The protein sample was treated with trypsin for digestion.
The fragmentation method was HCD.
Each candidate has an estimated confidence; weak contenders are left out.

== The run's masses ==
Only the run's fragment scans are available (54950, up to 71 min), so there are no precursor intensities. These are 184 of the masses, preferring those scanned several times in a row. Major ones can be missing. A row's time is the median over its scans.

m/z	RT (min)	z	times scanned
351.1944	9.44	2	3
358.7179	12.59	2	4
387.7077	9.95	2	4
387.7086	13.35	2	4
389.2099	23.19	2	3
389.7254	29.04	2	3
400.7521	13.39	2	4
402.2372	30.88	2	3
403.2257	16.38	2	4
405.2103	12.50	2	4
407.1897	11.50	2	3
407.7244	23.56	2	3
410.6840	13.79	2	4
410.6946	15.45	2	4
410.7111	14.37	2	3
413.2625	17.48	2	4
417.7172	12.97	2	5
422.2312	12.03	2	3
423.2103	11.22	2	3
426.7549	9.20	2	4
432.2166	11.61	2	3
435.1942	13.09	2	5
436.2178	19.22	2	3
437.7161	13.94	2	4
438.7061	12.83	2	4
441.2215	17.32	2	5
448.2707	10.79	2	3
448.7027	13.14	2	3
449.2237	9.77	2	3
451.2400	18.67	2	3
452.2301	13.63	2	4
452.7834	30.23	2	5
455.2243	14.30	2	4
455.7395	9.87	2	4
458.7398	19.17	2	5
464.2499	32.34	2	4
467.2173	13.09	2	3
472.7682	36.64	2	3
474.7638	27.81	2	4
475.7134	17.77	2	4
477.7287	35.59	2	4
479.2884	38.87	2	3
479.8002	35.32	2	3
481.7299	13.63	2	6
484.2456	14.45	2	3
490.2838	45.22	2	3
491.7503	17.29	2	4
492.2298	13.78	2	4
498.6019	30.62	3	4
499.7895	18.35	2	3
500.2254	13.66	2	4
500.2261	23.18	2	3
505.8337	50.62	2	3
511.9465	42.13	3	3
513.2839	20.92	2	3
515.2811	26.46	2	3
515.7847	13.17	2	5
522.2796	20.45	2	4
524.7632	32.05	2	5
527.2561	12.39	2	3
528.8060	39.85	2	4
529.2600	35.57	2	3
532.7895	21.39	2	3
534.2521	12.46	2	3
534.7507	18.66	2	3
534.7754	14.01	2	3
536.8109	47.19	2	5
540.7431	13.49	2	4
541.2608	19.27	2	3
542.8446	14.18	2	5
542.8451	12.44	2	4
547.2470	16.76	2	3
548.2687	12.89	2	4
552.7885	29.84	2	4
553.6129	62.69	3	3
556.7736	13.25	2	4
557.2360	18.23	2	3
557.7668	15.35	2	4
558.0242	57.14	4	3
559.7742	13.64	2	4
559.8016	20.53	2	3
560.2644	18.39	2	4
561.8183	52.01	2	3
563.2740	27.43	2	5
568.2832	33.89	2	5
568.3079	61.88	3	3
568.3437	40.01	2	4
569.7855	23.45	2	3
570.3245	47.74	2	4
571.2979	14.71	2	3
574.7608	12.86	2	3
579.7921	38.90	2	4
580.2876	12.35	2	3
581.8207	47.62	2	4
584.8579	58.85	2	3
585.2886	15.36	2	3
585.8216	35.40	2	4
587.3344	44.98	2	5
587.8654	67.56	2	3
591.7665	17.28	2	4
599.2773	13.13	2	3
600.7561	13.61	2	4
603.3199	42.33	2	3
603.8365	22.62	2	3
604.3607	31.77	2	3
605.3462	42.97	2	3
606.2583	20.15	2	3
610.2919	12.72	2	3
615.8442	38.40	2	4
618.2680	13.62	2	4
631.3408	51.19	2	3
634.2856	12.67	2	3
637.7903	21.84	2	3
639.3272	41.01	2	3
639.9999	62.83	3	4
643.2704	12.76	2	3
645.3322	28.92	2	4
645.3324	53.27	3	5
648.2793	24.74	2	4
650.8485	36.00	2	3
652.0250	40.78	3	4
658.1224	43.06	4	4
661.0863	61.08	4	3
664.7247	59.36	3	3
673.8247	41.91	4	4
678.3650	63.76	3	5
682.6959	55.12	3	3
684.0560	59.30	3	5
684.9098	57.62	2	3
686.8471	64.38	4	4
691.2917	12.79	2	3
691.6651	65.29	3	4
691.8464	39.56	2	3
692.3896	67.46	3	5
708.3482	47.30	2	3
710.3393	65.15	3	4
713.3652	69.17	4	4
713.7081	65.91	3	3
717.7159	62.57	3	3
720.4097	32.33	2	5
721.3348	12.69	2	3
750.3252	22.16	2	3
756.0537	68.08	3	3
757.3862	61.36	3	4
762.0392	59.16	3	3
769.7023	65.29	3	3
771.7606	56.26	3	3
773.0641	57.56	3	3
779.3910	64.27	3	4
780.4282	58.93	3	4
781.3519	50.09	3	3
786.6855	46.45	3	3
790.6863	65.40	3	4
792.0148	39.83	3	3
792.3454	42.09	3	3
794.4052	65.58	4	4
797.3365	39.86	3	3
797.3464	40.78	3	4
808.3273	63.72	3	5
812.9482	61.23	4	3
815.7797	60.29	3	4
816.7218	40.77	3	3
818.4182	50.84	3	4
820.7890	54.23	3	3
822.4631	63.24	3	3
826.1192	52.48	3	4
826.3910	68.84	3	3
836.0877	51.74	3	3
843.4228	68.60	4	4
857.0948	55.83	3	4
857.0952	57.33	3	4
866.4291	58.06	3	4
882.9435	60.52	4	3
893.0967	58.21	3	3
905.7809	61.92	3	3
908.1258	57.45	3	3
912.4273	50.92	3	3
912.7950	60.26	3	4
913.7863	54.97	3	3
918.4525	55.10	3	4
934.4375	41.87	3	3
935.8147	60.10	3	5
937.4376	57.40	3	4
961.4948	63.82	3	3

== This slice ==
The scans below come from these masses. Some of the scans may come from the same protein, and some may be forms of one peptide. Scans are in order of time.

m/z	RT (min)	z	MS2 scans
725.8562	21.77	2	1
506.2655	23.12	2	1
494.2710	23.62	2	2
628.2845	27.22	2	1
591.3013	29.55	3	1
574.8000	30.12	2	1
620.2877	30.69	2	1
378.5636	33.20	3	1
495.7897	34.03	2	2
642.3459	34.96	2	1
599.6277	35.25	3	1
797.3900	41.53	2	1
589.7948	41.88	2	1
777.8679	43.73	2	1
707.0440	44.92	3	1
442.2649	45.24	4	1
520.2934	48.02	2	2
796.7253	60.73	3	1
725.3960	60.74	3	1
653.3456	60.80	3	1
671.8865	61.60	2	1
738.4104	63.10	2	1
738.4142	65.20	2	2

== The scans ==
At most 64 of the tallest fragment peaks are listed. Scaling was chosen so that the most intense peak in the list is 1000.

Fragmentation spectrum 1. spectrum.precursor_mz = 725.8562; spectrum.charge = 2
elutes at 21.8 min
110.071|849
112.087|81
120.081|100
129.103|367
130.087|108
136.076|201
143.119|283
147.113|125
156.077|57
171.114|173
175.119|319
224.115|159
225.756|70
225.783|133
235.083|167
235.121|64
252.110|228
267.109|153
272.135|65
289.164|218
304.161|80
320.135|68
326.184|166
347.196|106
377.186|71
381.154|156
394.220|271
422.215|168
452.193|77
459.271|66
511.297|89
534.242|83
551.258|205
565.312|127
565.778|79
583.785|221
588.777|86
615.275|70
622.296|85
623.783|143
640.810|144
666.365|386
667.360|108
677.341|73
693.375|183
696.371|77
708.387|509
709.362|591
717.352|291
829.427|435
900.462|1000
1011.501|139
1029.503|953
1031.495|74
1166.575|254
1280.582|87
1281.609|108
Explained peaks: 175.119 -> y1 +R, 289.164 -> y3 +GG, 565.312 -> y5 +YI, 666.365 -> y6 +T, 829.427 -> y7 +Y, 900.462 -> y8 +A, 1029.503 -> y9 +E, 1166.575 -> y10 +H, 583.785 -> y10^2, 640.810 -> y11^2 +N, 171.114 -> b2 +AV, 422.215 -> b4 +NH, 551.258 -> b5 +E, 622.296 -> b6 +A, 272.135 -> y3-17, 1011.501 -> y9-18, 143.119 -> a2, 394.220 -> a4, 717.352 -> precursor-17^2, 224.115 -> internal NH-28, 252.110 -> internal NH, 267.109 -> internal HE, 381.154 -> internal NHE, 452.193 -> internal NHEA, 110.071 -> imm. H, 112.087 -> imm. R-17, 136.076 -> imm. Y
Candidate peptides:
  AVNHEAYTYIGGR | 99%

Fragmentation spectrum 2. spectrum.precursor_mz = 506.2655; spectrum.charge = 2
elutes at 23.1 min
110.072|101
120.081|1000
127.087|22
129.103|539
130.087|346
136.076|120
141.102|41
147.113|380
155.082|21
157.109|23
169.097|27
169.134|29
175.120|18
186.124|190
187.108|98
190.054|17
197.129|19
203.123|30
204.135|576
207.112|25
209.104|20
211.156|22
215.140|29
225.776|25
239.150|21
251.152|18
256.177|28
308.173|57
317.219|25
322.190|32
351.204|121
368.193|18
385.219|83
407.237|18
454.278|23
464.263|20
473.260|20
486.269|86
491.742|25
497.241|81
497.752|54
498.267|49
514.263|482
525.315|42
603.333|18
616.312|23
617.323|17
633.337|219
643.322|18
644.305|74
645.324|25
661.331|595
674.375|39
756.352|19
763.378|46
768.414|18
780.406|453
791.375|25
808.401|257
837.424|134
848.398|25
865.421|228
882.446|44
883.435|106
Explained peaks: 147.113 -> y1 +K, 204.135 -> y2 +G, 351.204 -> y3 +F, 498.267 -> y4 +F, 756.352 -> y6 +EE, 256.177 -> b2 +RV, 385.219 -> b3 +E, 514.263 -> b4 +E, 661.331 -> b5 +F, 808.401 -> b6 +F, 865.421 -> b7 +G, 129.103 -> y1-18, 130.087 -> y1-17, 186.124 -> y2-18, 187.108 -> y2-17, 239.150 -> b2-17, 368.193 -> b3-17, 497.241 -> b4-17, 643.322 -> b5-18, 644.305 -> b5-17, 791.375 -> b6-17, 848.398 -> b7-17, 486.269 -> a4, 633.337 -> a5, 780.406 -> a6, 837.424 -> a7, 497.752 -> precursor-17^2, 120.081 -> imm. F
Candidate peptides:
  RVEEFFGK | 99%

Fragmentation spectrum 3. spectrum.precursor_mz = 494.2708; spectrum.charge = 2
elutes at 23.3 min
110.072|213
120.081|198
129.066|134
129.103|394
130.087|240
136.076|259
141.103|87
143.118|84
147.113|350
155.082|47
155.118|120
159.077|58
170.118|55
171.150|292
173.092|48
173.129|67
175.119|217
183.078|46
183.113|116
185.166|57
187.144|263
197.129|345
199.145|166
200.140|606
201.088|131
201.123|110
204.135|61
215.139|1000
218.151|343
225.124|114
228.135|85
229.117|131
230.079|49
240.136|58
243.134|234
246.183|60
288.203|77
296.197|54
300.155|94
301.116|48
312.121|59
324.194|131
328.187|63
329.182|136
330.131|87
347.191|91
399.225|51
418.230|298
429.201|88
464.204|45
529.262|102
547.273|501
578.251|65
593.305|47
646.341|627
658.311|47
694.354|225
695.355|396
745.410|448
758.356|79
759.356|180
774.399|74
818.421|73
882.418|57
Explained peaks: 147.113 -> y1 +K, 218.151 -> y2 +A, 347.191 -> y3 +E, 418.230 -> y4 +A, 547.273 -> y5 +E, 646.341 -> y6 +V, 745.410 -> y7 +V, 243.134 -> b2 +EI, 129.103 -> y1-18, 130.087 -> y1-17, 200.140 -> y2-18, 201.123 -> y2-17, 329.182 -> y3-18, 529.262 -> y5-18, 225.124 -> b2-18, 324.194 -> b3-18, 215.139 -> a2, 171.150 -> internal VV-28, 173.092 -> internal EA-28, 183.078 -> internal EA-18, 199.145 -> internal VV, 201.088 -> internal EA, 229.117 -> internal VE, 300.155 -> internal VEA, 312.121 -> internal EAE-18, 328.187 -> internal VVE, 330.131 -> internal EAE, 399.225 -> internal VVEA, 429.201 -> internal VEAE
Candidate peptides:
  EIVVEAEAK | 99%

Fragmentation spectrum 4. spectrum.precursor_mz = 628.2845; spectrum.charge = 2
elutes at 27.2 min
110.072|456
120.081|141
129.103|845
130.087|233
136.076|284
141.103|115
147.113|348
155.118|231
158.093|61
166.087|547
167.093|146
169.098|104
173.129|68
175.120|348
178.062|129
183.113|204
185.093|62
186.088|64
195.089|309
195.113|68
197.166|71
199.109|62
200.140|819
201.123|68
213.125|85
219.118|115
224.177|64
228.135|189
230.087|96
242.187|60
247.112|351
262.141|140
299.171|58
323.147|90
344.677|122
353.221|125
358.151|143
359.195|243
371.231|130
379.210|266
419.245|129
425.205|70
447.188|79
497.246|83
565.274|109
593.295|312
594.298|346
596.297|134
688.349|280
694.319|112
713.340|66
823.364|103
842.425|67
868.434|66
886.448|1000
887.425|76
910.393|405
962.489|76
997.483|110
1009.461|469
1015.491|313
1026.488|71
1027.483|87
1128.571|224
Explained peaks: 175.120 -> y1 +R, 379.210 -> y3 +GF, 565.274 -> y5 +AD, 694.319 -> y6 +E, 823.364 -> y7 +E, 910.393 -> y8 +S, 1009.461 -> y9 +V, 247.112 -> b2 +VM[+15.9949], 158.093 -> y1-17, 447.188 -> y8-17^2, 183.113 -> b2-64, 219.118 -> a2, 120.081 -> imm. F
Candidate peptides:
  VM[+15.9949]VSEEADGFR | 99%

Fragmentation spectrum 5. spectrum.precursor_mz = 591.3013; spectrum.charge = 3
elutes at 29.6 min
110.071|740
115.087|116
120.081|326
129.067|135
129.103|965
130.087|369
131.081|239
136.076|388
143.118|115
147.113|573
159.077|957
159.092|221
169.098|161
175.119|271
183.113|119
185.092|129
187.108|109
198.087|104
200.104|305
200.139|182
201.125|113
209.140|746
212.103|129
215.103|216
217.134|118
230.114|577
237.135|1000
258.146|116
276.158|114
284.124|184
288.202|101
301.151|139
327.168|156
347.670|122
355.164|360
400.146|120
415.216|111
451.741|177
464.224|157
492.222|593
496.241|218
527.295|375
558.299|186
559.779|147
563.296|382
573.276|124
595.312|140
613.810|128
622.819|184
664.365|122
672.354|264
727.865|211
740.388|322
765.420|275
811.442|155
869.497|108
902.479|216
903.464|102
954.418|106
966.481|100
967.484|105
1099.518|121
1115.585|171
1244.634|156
Explained peaks: 147.113 -> y1 +K, 276.158 -> y2 +E, 496.241 -> y4 +GY, 595.312 -> y5 +V, 765.420 -> y7 +GL, 902.479 -> y8 +H, 451.741 -> y8^2, 1115.585 -> y11 +GGV, 558.299 -> y11^2, 1244.634 -> y12 +E, 622.819 -> y12^2, 672.354 -> y13^2 +V, 159.077 -> b2 +TG, 230.114 -> b3 +A, 301.151 -> b4 +A, 129.103 -> y1-18, 130.087 -> y1-17, 258.146 -> y2-18, 613.810 -> y12-18^2, 727.865 -> y14-17^2, 212.103 -> b3-18, 131.081 -> a2, 129.067 -> internal GA, 200.104 -> internal AQ, 209.140 -> internal VH-28, 237.135 -> internal VH, 110.071 -> imm. H, 136.076 -> imm. Y
Candidate peptides:
  TGAAQVEGGVHGLVGYEK | 99%

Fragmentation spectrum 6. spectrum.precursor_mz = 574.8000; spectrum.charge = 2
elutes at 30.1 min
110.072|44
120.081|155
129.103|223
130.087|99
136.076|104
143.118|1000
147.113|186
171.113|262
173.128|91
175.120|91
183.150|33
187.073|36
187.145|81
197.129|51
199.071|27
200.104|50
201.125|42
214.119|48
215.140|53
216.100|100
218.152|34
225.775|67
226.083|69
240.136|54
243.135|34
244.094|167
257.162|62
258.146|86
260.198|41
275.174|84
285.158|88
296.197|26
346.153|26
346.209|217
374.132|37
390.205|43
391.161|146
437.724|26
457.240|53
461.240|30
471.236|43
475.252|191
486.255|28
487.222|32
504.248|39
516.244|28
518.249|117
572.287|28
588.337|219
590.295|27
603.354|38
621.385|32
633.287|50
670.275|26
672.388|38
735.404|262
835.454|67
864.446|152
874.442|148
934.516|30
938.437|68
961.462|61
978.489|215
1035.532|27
Explained peaks: 147.113 -> y1 +K, 275.174 -> y2 +Q, 346.209 -> y3 +A, 475.252 -> y4 +E, 588.337 -> y5 +L, 735.404 -> y6 +F, 864.446 -> y7 +E, 978.489 -> y8 +N, 171.113 -> b2 +AV, 285.158 -> b3 +N, 874.442 -> b8, 129.103 -> y1-18, 130.087 -> y1-17, 258.146 -> y2-17, 457.240 -> y4-18, 961.462 -> y8-17, 143.118 -> a2, 257.162 -> a3, 200.104 -> internal AQ, 214.119 -> internal VN, 215.140 -> internal LE-28, 216.100 -> internal NE-28, 226.083 -> internal NE-18, 243.135 -> internal LE, 244.094 -> internal NE, 390.205 -> internal EFL, 391.161 -> internal NEF, 461.240 -> internal FLEA, 504.248 -> internal NEFL, 120.081 -> imm. F
Candidate peptides:
  AVNEFLEAQK | 99%

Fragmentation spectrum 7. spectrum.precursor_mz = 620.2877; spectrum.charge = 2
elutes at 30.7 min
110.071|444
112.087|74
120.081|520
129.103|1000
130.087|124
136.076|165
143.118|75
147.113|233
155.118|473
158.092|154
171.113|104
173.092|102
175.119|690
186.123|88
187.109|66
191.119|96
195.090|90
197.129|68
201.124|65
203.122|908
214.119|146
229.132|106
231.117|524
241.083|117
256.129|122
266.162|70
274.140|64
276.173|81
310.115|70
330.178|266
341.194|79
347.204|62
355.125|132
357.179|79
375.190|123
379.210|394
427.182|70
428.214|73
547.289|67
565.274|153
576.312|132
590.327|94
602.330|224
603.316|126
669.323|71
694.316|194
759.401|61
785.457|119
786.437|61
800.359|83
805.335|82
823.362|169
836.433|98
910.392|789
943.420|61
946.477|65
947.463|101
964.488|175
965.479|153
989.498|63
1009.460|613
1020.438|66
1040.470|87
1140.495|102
Relative to scan 4, the neutral mass is about 15.99 Da lighter. Shared peaks include scan 4's y1, y3, y5, y6, y7, y8 and y9. Shifted by that mass: that scan's b2 to 231.117.
Explained peaks: 175.119 -> y1 +R, 379.210 -> y3 +GF, 565.274 -> y5 +AD, 694.316 -> y6 +E, 823.362 -> y7 +E, 910.392 -> y8 +S, 1009.460 -> y9 +V, 1140.495 -> y10 +M, 231.117 -> b2 +VM, 158.092 -> y1-17, 203.122 -> a2, 187.109 -> internal VS, 112.087 -> imm. R-17, 120.081 -> imm. F
Candidate peptides:
  VMVSEEADGFR | 99%

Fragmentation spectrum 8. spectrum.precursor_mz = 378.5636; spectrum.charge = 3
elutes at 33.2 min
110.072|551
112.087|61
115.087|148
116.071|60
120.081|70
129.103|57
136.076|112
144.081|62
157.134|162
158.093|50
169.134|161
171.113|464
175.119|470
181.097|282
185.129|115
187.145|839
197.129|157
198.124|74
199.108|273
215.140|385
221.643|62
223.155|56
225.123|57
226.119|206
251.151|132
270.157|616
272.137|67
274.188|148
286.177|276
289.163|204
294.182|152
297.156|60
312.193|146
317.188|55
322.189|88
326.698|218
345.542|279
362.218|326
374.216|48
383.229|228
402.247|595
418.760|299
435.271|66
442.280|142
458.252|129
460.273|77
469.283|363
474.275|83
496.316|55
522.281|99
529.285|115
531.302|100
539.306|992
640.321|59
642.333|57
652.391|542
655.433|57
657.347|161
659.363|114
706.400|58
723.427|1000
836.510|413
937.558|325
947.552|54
Explained peaks: 175.119 -> y1 +R, 289.163 -> y2 +N, 402.247 -> y3 +L, 539.306 -> y4 +H, 270.157 -> y4^2, 652.391 -> y5 +I, 326.698 -> y5^2, 723.427 -> y6 +A, 362.218 -> y6^2, 836.510 -> y7 +L, 418.760 -> y7^2, 937.558 -> y8 +T, 469.283 -> y8^2, 345.542 -> y9^3 +P, 197.129 -> b2 +VP, 158.093 -> y1-17, 272.137 -> y2-17, 522.281 -> y4-17, 706.400 -> y6-17, 460.273 -> y8-18^2, 169.134 -> a2, 157.134 -> internal LA-28, 171.113 -> internal PT-28, 181.097 -> internal PT-18, 185.129 -> internal LA, 187.145 -> internal TL-28, 199.108 -> internal PT, 215.140 -> internal TL, 223.155 -> internal IH-28, 251.151 -> internal IH, 286.177 -> internal TLA, 294.182 -> internal PTL-18, 312.193 -> internal PTL, 322.189 -> internal AIH, 383.229 -> internal PTLA, 435.271 -> internal LAIH, 496.316 -> internal PTLAI, 110.072 -> imm. H, 112.087 -> imm. R-17
Candidate peptides:
  VPTLAIHLNR | 99%

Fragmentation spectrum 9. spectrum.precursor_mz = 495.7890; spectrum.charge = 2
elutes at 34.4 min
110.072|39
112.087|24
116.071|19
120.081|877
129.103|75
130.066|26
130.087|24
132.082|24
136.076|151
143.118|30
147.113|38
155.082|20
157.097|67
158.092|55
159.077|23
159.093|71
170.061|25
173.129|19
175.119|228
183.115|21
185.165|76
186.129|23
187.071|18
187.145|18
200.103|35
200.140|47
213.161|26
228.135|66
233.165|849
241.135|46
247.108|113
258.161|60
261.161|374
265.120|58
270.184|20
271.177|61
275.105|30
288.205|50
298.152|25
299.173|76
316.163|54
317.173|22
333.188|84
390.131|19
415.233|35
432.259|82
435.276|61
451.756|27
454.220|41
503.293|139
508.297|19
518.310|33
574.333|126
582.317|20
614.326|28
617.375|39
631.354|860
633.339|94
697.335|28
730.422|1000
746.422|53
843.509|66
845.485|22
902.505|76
Explained peaks: 175.119 -> y1 +R, 333.188 -> y3 +GT, 432.259 -> y4 +V, 503.293 -> y5 +A, 574.333 -> y6 +A, 631.354 -> y7 +G, 730.422 -> y8 +V, 843.509 -> y9 +L, 261.161 -> b2 +FL, 158.092 -> y1-17, 316.163 -> y3-17, 415.233 -> y4-17, 614.326 -> y7-17, 233.165 -> a2, 129.103 -> internal VG-28, 157.097 -> internal VG, 159.077 -> internal GT, 185.165 -> internal LV-28, 200.103 -> internal GAA, 213.161 -> internal LV, 228.135 -> internal VGA, 270.184 -> internal LVG, 299.173 -> internal VGAA, 112.087 -> imm. R-17, 120.081 -> imm. F
Candidate peptides:
  FLVGAAVGTR | 99%
Probably mixed in: WVGEIGVENISKR/3 at m/z 496.27, with 617.375 -> y5, 746.422 -> y6, 845.485 -> y7, 902.505 -> y8

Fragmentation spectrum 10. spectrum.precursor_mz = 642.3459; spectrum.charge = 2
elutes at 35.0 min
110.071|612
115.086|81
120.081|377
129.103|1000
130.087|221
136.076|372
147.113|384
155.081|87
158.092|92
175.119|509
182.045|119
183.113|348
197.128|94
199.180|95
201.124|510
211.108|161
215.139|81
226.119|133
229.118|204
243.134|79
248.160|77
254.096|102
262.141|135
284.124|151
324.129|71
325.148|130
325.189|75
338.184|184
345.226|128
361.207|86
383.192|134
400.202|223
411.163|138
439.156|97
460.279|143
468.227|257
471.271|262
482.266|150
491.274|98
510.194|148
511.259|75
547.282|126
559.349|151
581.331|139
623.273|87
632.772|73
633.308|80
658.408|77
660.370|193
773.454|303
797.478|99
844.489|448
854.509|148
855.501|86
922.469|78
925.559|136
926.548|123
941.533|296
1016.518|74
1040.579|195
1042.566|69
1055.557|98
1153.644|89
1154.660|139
Explained peaks: 147.113 -> y1 +K, 262.141 -> y2 +D, 361.207 -> y3 +V, 460.279 -> y4 +V, 559.349 -> y5 +V, 658.408 -> y6 +V, 844.489 -> y8 +GE, 941.533 -> y9 +P, 471.271 -> y9^2, 1055.557 -> y10 +N, 1154.660 -> y11 +V, 229.118 -> b2 +EV, 129.103 -> y1-18, 130.087 -> y1-17, 211.108 -> b2-18, 325.148 -> b3-18, 201.124 -> a2, 284.124 -> internal PGE, 383.192 -> internal PGEV, 482.266 -> internal PGEVV, 581.331 -> internal PGEVVV
Candidate peptides:
  EVNPGEVVVVDK | 99%

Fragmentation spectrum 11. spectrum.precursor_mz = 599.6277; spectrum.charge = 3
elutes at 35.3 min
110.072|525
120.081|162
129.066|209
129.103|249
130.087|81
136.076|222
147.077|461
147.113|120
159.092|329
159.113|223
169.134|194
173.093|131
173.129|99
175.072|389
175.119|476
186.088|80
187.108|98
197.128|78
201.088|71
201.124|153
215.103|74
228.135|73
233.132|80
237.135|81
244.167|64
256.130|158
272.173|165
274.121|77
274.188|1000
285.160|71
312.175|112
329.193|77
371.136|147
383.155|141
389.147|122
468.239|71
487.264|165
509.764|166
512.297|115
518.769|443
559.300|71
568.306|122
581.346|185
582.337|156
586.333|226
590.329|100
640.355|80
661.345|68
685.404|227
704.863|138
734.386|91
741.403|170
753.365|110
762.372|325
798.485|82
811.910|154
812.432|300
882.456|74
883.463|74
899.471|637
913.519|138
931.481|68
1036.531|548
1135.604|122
Explained peaks: 175.119 -> y1 +R, 312.175 -> y2 +H, 512.297 -> y4 +SL, 640.355 -> y5 +Q, 741.403 -> y6 +T, 812.432 -> y7 +A, 899.471 -> y8 +S, 1036.531 -> y9 +H, 518.769 -> y9^2, 1135.604 -> y10 +V, 568.306 -> y10^2, 661.345 -> y11^2 +W, 704.863 -> y12^2 +S, 762.372 -> y13^2 +D, 811.910 -> y14^2 +V, 175.072 -> b2 +SS, 882.456 -> y8-17, 509.764 -> y9-18^2, 559.300 -> y10-18^2, 753.365 -> y13-18^2, 256.130 -> b3-18, 147.077 -> a2, 159.113 -> internal SV-28, 173.093 -> internal AT, 173.129 -> internal SL-28, 187.108 -> internal SV, 201.124 -> internal SL, 215.103 -> internal VD, 237.135 -> internal VH, 274.121 -> internal SW, 371.136 -> internal DSW-18, 389.147 -> internal DSW, 110.072 -> imm. H, 159.092 -> imm. W, 883.463 -> y8-17 iso1
Candidate peptides:
  SSVDSWVHSATQSLHR | 99%
Probably mixed in: QGVDIVVGTPGR/2 at m/z 599.33, with 186.088 -> b2, 329.193 -> y3, 487.264 -> y5, 586.333 -> y6, 685.404 -> y7, 798.485 -> y8, 913.519 -> y9

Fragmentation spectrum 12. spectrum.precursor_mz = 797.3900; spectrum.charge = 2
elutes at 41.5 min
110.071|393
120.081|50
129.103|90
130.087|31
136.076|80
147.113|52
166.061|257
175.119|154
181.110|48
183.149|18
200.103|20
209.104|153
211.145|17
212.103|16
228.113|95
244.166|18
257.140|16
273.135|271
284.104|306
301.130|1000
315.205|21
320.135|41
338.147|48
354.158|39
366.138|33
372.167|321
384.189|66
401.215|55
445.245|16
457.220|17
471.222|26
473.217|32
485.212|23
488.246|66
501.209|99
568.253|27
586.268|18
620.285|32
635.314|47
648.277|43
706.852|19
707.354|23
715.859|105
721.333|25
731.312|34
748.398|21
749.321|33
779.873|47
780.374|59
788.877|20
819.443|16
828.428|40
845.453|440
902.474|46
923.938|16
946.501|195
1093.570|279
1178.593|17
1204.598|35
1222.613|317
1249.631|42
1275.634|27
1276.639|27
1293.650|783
Explained peaks: 175.119 -> y1 +R, 401.215 -> y3 +PE, 488.246 -> y4 +S, 635.314 -> y5 +F, 748.398 -> y6 +L, 845.453 -> y7 +P, 946.501 -> y8 +T, 1093.570 -> y9 +F, 1222.613 -> y10 +E, 1293.650 -> y11 +A, 715.859 -> y12^2 +H, 301.130 -> b2 +YH, 372.167 -> b3 +A, 501.209 -> b4 +E, 648.277 -> b5 +F, 749.321 -> b6 +T, 384.189 -> y3-17, 471.222 -> y4-17, 828.428 -> y7-17, 1204.598 -> y10-18, 1275.634 -> y11-18, 706.852 -> y12-18^2, 354.158 -> b3-18, 731.312 -> b6-18, 273.135 -> a2, 473.217 -> a4, 620.285 -> a5, 721.333 -> a6, 788.877 -> precursor-17^2, 181.110 -> internal HA-28, 183.149 -> internal PL-28, 209.104 -> internal HA, 211.145 -> internal PL, 320.135 -> internal HAE-18, 338.147 -> internal HAE, 445.245 -> internal PLFS, 485.212 -> internal HAEF, 110.071 -> imm. H, 120.081 -> imm. F, 136.076 -> imm. Y, 707.354 -> y12-18^2 iso1, 1276.639 -> y11-18 iso1
Candidate peptides:
  YHAEFTPLFSPER | 99%

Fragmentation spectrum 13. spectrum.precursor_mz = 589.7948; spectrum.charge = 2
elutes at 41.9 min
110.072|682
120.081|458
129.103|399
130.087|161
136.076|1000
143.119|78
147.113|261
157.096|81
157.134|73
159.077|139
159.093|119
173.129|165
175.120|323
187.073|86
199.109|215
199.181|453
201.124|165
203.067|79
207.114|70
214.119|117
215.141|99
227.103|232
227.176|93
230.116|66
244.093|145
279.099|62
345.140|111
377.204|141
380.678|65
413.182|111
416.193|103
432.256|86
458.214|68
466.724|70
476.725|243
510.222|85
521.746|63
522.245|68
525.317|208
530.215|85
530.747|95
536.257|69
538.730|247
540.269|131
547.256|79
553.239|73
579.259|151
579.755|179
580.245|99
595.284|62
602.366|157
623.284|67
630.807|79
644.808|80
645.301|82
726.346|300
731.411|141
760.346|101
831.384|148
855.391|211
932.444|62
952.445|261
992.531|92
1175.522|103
Explained peaks: 175.120 -> y1 +R, 432.256 -> y4 +VTG, 602.366 -> y6 +AV, 731.411 -> y7 +E, 992.531 -> y10 +GGF, 187.073 -> b2 +DA, 244.093 -> b3 +G, 159.077 -> a2, 120.081 -> imm. F
Candidate peptides:
  DAGGFEAVVTGR | 99%

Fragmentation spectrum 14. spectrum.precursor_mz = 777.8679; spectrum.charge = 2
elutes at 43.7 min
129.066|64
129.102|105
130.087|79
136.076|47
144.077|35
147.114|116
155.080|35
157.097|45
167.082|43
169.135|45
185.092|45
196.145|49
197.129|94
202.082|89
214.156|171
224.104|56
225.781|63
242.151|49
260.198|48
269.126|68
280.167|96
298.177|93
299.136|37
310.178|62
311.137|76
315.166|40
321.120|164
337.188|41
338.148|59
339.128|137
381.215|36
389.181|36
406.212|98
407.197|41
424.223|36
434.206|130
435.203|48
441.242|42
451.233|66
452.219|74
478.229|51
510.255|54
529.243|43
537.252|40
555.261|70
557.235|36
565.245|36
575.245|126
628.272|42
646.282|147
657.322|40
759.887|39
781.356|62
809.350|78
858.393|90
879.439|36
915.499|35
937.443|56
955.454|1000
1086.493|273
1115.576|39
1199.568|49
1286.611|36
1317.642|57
Explained peaks: 147.114 -> y1 +K, 310.178 -> y2 +Y, 381.215 -> y3 +A, 510.255 -> y4 +E, 657.322 -> y5 +F, 858.393 -> y8 +GGS, 955.454 -> y9 +P, 478.229 -> y9^2, 1086.493 -> y10 +M, 1199.568 -> y11 +L, 1286.611 -> y12 +S, 269.126 -> b3 +NGP, 129.102 -> y1-18, 130.087 -> y1-17, 937.443 -> y9-18, 338.148 -> b4-18, 339.128 -> b4-17, 451.233 -> b5-18, 452.219 -> b5-17, 144.077 -> a2, 155.080 -> internal GP, 157.097 -> internal PS-28, 167.082 -> internal PS-18, 185.092 -> internal PS, 202.082 -> internal GGS, 280.167 -> internal PSL-18, 298.177 -> internal PSL, 299.136 -> internal PGGS, 575.245 -> internal PGGSFE, 136.076 -> imm. Y
Candidate peptides:
  NGPSLMPGGSFEAYK | 99%

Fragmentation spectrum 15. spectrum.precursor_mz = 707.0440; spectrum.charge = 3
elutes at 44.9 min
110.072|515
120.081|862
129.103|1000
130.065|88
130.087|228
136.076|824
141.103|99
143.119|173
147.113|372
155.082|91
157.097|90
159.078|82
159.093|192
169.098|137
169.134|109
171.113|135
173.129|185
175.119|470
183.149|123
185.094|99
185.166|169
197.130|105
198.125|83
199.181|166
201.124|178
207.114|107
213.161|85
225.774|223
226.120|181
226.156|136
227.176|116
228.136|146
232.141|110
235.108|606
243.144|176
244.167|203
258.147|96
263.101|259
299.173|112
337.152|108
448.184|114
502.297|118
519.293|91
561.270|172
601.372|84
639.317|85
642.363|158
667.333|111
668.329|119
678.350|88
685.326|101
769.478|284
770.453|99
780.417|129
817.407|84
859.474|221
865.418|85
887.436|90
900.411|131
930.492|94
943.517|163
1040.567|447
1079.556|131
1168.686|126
Explained peaks: 147.113 -> y1 +K, 502.297 -> y4 +QVQ, 601.372 -> y5 +V, 943.517 -> y9, 1040.567 -> y10 +P, 263.101 -> b2 +DF, 448.184 -> b4 +GQ, 561.270 -> b5 +L, 1079.556 -> b9, 129.103 -> y1-18, 130.087 -> y1-17, 258.147 -> y2-17, 243.144 -> y4-17^2, 667.333 -> b12-17^2, 235.108 -> a2, 299.173 -> internal GQL, 519.293 -> internal INKY, 120.081 -> imm. F, 136.076 -> imm. Y
Candidate peptides:
  DFGQLINKYPSSPAVQVQK | 90%

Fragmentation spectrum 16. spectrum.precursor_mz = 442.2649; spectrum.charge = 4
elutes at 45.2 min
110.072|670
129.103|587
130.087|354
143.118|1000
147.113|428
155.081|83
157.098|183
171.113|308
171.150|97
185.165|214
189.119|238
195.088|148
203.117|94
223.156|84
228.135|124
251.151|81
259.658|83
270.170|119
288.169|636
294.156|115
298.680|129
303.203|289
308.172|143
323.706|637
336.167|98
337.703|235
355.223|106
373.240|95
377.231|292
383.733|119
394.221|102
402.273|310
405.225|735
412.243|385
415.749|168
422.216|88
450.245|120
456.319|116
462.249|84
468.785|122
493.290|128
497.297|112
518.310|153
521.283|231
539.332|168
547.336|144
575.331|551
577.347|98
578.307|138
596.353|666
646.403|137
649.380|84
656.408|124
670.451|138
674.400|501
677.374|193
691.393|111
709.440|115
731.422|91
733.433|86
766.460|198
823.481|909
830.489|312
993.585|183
Explained peaks: 147.113 -> y1 +K, 303.203 -> y3 +GV, 402.273 -> y4 +V, 539.332 -> y5 +H, 270.170 -> y5^2, 596.353 -> y6 +G, 298.680 -> y6^2, 709.440 -> y7 +L, 355.223 -> y7^2, 766.460 -> y8 +G, 383.733 -> y8^2, 823.481 -> y9 +G, 412.243 -> y9^2, 468.785 -> y10^2 +L, 993.585 -> y11 +G, 497.297 -> y11^2, 155.081 -> b2 +PG, 405.225 -> b4 +LH, 203.117 -> b4^2, 518.310 -> b5 +I, 259.658 -> b5^2, 575.331 -> b6 +G, 288.169 -> b6^2, 674.400 -> b7 +V, 337.703 -> b7^2, 830.489 -> b9 +VG, 415.749 -> b9^2, 129.103 -> y1-18, 130.087 -> y1-17, 377.231 -> a4, 547.336 -> a6, 646.403 -> a7, 143.118 -> internal GL-28, 157.098 -> internal GV, 171.113 -> internal GL, 195.088 -> internal GH, 223.156 -> internal LH-28, 228.135 -> internal GLG, 251.151 -> internal LH, 294.156 -> internal GHV, 308.172 -> internal GLH, 110.072 -> imm. H
Candidate peptides:
  PGLHIGVVGLGGLGHVGVK | 99%

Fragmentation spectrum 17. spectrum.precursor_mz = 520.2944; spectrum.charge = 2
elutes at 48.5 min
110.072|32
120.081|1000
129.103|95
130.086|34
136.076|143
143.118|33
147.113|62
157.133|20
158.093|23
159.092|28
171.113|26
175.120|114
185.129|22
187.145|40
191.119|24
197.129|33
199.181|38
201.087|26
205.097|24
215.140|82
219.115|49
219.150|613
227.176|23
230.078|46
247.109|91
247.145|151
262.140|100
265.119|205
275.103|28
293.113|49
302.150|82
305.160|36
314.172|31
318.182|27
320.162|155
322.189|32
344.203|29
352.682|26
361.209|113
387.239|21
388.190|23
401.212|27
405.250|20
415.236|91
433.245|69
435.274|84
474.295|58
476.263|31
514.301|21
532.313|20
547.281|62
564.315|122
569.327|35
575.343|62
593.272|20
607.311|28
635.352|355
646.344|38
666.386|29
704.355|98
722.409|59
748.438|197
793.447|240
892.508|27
Explained peaks: 147.113 -> y1 +K, 262.140 -> y2 +D, 361.209 -> y3 +V, 474.295 -> y4 +L, 575.343 -> y5 +T, 722.409 -> y6 +F, 793.447 -> y7 +A, 892.508 -> y8 +V, 247.145 -> b2 +FV, 318.182 -> b3 +A, 129.103 -> y1-18, 130.086 -> y1-17, 219.150 -> a2, 143.118 -> internal VA-28, 171.113 -> internal VA, 187.145 -> internal TL-28, 191.119 -> internal AF-28, 197.129 -> internal TL-18, 215.140 -> internal TL, 219.115 -> internal AF, 302.150 -> internal AFT-18, 320.162 -> internal AFT, 433.245 -> internal AFTL, 120.081 -> imm. F
Candidate peptides:
  FVAFTLVDK | 99%

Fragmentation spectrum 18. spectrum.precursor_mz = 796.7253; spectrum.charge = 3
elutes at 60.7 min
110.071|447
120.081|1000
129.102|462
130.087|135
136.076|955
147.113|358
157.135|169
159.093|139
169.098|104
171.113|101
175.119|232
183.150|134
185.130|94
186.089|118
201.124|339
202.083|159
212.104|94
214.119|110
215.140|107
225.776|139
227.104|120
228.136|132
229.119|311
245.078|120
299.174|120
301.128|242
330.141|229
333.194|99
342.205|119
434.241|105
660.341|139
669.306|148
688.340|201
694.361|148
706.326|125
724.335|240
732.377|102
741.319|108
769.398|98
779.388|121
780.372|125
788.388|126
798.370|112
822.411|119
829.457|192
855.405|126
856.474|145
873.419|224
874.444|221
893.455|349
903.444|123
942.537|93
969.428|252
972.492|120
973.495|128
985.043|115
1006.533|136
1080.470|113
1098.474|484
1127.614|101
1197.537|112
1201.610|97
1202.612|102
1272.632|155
Explained peaks: 147.113 -> y1 +K, 333.194 -> y2 +W, 434.241 -> y3 +T, 694.361 -> y5 +LM[+15.9949], 822.411 -> y6 +Q, 893.455 -> y7 +A, 1006.533 -> y8 +L, 301.128 -> b2 +YH, 741.319 -> b6, 969.428 -> b8 +LD, 1098.474 -> b9 +E, 1197.537 -> b10 +V, 129.102 -> y1-18, 130.087 -> y1-17, 829.457 -> y7-64, 942.537 -> y8-64, 1127.614 -> y10-64, 873.419 -> y15-17^2, 1080.470 -> b9-18, 299.174 -> internal NAL, 669.306 -> internal PEVDLD, 110.071 -> imm. H, 136.076 -> imm. Y, 159.093 -> imm. W
Candidate peptides:
  YHPEVDLDEVNALAQLM[+15.9949]TWK | 99%

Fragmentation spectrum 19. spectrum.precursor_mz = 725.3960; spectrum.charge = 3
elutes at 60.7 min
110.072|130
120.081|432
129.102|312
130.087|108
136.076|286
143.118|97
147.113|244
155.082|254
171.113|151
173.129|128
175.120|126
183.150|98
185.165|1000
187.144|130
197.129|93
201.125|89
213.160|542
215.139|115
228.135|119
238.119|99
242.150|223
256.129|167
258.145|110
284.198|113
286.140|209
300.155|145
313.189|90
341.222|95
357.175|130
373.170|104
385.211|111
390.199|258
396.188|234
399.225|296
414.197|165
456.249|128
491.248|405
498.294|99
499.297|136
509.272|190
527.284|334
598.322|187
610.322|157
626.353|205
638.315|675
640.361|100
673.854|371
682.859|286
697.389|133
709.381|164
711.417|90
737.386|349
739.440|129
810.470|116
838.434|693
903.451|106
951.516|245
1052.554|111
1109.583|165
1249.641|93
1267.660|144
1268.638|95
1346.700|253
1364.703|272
Explained peaks: 147.113 -> y1 +K, 390.199 -> y3 +NE, 491.248 -> y4 +T, 638.315 -> y5 +F, 737.386 -> y6 +V, 838.434 -> y7 +T, 951.516 -> y8 +L, 1109.583 -> y10 +GT, 1267.660 -> y12 +GT, 1364.703 -> y13 +P, 682.859 -> y13^2, 213.160 -> b2 +VI, 284.198 -> b3 +A, 399.225 -> b4 +D, 498.294 -> b5 +V, 626.353 -> b7 +AG, 739.440 -> b8 +L, 810.470 -> b9 +A, 129.102 -> y1-18, 130.087 -> y1-17, 258.145 -> y2-18, 373.170 -> y3-17, 1249.641 -> y12-18, 1346.700 -> y13-18, 673.854 -> y13-18^2, 185.165 -> a2, 143.118 -> internal VA-28, 155.082 -> internal PG, 171.113 -> internal VA, 173.129 -> internal TV-28, 187.144 -> internal TL-28, 197.129 -> internal TL-18, 201.125 -> internal TV, 215.139 -> internal TL, 228.135 -> internal VAG, 238.119 -> internal PGT-18, 242.150 -> internal AGL, 256.129 -> internal PGT, 286.140 -> internal ADV, 300.155 -> internal IAD, 313.189 -> internal AGLA, 414.197 -> internal PGTGT, 527.284 -> internal PGTGTL, 120.081 -> imm. F
Candidate peptides:
  VIADVAGLAPGTGTLTVFTNEK | 99%

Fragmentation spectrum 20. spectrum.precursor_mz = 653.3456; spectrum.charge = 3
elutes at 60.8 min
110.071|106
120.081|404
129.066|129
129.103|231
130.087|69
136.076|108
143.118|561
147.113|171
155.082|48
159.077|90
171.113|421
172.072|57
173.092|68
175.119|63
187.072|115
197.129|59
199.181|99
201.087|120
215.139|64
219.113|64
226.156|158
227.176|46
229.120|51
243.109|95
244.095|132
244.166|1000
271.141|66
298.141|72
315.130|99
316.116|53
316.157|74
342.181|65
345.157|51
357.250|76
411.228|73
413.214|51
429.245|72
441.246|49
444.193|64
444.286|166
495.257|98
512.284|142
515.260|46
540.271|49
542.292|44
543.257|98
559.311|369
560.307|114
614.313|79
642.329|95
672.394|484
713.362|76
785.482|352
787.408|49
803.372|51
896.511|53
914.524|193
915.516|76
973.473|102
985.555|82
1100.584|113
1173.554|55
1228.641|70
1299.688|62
Explained peaks: 147.113 -> y1 +K, 244.166 -> y2 +P, 357.250 -> y3 +L, 444.286 -> y4 +S, 559.311 -> y5 +D, 672.394 -> y6 +I, 785.482 -> y7 +L, 914.524 -> y8 +E, 985.555 -> y9 +A, 1100.584 -> y10 +D, 1228.641 -> y12 +GA, 1299.688 -> y13 +A, 171.113 -> b2 +AV, 441.246 -> b5 +VGN, 512.284 -> b6 +A, 787.408 -> b9 +FAG, 973.473 -> b11 +AD, 1173.554 -> b13 +AE, 129.103 -> y1-18, 130.087 -> y1-17, 226.156 -> y2-18, 896.511 -> y8-18, 495.257 -> b6-17, 642.329 -> b7-17, 713.362 -> b8-17, 143.118 -> a2, 129.066 -> internal AG, 159.077 -> internal AD-28, 172.072 -> internal GN, 173.092 -> internal AE-28, 187.072 -> internal AD, 199.181 -> internal LI-28, 201.087 -> internal AE, 219.113 -> internal AF, 227.176 -> internal LI, 229.120 -> internal ID, 243.109 -> internal GNA, 244.095 -> internal GAD, 271.141 -> internal VGN, 315.130 -> internal AGAD, 316.116 -> internal DAE, 342.181 -> internal VGNA, 120.081 -> imm. F
Candidate peptides:
  AVVGNAFAGADAELIDSLPK | 99%

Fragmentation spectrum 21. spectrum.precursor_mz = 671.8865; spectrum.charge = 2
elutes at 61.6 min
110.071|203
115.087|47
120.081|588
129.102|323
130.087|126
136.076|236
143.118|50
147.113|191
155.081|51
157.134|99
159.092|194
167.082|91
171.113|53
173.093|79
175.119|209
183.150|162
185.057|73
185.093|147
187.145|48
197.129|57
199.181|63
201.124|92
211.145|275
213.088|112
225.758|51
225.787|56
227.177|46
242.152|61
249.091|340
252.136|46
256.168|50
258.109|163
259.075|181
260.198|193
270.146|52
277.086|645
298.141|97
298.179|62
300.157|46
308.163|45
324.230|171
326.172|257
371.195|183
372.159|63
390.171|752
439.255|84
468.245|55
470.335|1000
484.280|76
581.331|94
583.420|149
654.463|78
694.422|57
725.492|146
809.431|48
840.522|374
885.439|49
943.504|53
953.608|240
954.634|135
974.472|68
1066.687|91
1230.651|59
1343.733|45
Explained peaks: 147.113 -> y1 +K, 260.198 -> y2 +L, 470.335 -> y4 +PL, 583.420 -> y5 +L, 654.463 -> y6 +A, 725.492 -> y7 +A, 840.522 -> y8 +D, 953.608 -> y9 +I, 1066.687 -> y10 +L, 277.086 -> b2 +M[+15.9949]E, 390.171 -> b3 +L, 129.102 -> y1-18, 130.087 -> y1-17, 213.088 -> b2-64, 259.075 -> b2-18, 326.172 -> b3-64, 372.159 -> b3-18, 439.255 -> b4-64, 249.091 -> a2, 183.150 -> internal LP-28, 199.181 -> internal LI-28, 211.145 -> internal LP, 227.177 -> internal LI, 256.168 -> internal AAL, 258.109 -> internal DAA, 300.157 -> internal IDA, 324.230 -> internal LPL, 371.195 -> internal IDAA
Candidate peptides:
  M[+15.9949]ELIDAALPLLK | 99%

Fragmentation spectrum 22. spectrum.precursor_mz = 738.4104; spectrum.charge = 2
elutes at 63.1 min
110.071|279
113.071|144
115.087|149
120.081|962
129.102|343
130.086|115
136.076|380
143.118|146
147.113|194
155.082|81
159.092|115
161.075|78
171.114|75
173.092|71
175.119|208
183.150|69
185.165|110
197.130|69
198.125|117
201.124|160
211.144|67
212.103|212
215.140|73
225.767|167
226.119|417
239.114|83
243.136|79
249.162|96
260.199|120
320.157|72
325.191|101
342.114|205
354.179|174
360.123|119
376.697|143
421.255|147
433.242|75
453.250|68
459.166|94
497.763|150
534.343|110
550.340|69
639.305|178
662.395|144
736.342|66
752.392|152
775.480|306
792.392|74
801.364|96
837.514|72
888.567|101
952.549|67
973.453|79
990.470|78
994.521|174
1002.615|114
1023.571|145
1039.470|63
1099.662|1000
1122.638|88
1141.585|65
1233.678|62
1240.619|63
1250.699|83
Explained peaks: 147.113 -> y1 +K, 260.199 -> y2 +L, 837.514 -> y7, 952.549 -> y8 +D, 1023.571 -> y9 +A, 1122.638 -> y10 +V, 1250.699 -> y11 +Q, 226.119 -> b2 +PQ, 354.179 -> b3 +Q, 453.250 -> b4 +V, 639.305 -> b6 +AD, 129.102 -> y1-18, 130.086 -> y1-17, 1233.678 -> y11-17, 198.125 -> a2, 136.076 -> imm. Y
Candidate peptides:
  PQQVADYTLSLLK | 99%

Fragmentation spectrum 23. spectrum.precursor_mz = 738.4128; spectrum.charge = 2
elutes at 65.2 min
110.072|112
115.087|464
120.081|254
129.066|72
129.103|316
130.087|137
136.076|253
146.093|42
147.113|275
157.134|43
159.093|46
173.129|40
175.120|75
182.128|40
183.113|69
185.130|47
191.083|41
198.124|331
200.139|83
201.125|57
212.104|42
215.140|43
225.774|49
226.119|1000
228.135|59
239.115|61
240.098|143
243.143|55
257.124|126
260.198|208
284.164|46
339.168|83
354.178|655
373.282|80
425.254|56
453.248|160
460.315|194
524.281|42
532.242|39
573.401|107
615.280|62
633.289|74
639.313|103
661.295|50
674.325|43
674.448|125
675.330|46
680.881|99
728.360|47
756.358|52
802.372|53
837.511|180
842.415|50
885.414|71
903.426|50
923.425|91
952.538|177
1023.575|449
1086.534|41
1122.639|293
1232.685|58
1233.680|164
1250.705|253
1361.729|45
The same precursor as scan 22, but 2 min later. Recurring here: that scan's b6, y1, y2, y7, y8, y9, y10 and y11.
Explained peaks: 147.113 -> y1 +K, 260.198 -> y2 +L, 373.282 -> y3 +L, 460.315 -> y4 +S, 573.401 -> y5 +L, 674.448 -> y6 +T, 837.511 -> y7 +Y, 952.538 -> y8 +D, 1023.575 -> y9 +A, 1122.639 -> y10 +V, 1250.705 -> y11 +Q, 226.119 -> b2 +PQ, 354.178 -> b3 +Q, 453.248 -> b4 +V, 524.281 -> b5 +A, 639.313 -> b6 +D, 802.372 -> b7 +Y, 903.426 -> b8 +T, 129.103 -> y1-18, 130.087 -> y1-17, 1232.685 -> y11-18, 1233.680 -> y11-17, 1361.729 -> y12-17, 680.881 -> y12-18^2, 885.414 -> b8-18, 198.124 -> a2, 425.254 -> a4, 173.129 -> internal LS-28, 183.113 -> internal LS-18, 200.139 -> internal QV-28, 201.125 -> internal LS, 215.140 -> internal TL, 228.135 -> internal QV, 257.124 -> internal QQ, 136.076 -> imm. Y
Candidate peptides:
  PQQVADYTLSLLK | 99%

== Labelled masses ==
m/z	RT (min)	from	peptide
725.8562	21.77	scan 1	AVNHEAYTYIGGR
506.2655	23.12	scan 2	RVEEFFGK
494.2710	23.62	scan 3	EIVVEAEAK
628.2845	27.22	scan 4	VM[+15.9949]VSEEADGFR
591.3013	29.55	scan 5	TGAAQVEGGVHGLVGYEK
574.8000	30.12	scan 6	AVNEFLEAQK
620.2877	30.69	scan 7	VMVSEEADGFR
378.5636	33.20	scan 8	VPTLAIHLNR
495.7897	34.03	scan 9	FLVGAAVGTR
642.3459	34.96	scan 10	EVNPGEVVVVDK
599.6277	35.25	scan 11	SSVDSWVHSATQSLHR
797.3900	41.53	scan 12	YHAEFTPLFSPER
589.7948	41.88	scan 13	DAGGFEAVVTGR
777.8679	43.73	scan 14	NGPSLMPGGSFEAYK
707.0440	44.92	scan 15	DFGQLINKYPSSPAVQVQK
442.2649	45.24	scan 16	PGLHIGVVGLGGLGHVGVK
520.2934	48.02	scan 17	FVAFTLVDK
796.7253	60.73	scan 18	YHPEVDLDEVNALAQLM[+15.9949]TWK
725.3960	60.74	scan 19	VIADVAGLAPGTGTLTVFTNEK
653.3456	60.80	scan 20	AVVGNAFAGADAELIDSLPK
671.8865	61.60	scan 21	M[+15.9949]ELIDAALPLLK
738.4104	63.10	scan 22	PQQVADYTLSLLK
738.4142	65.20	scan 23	PQQVADYTLSLLK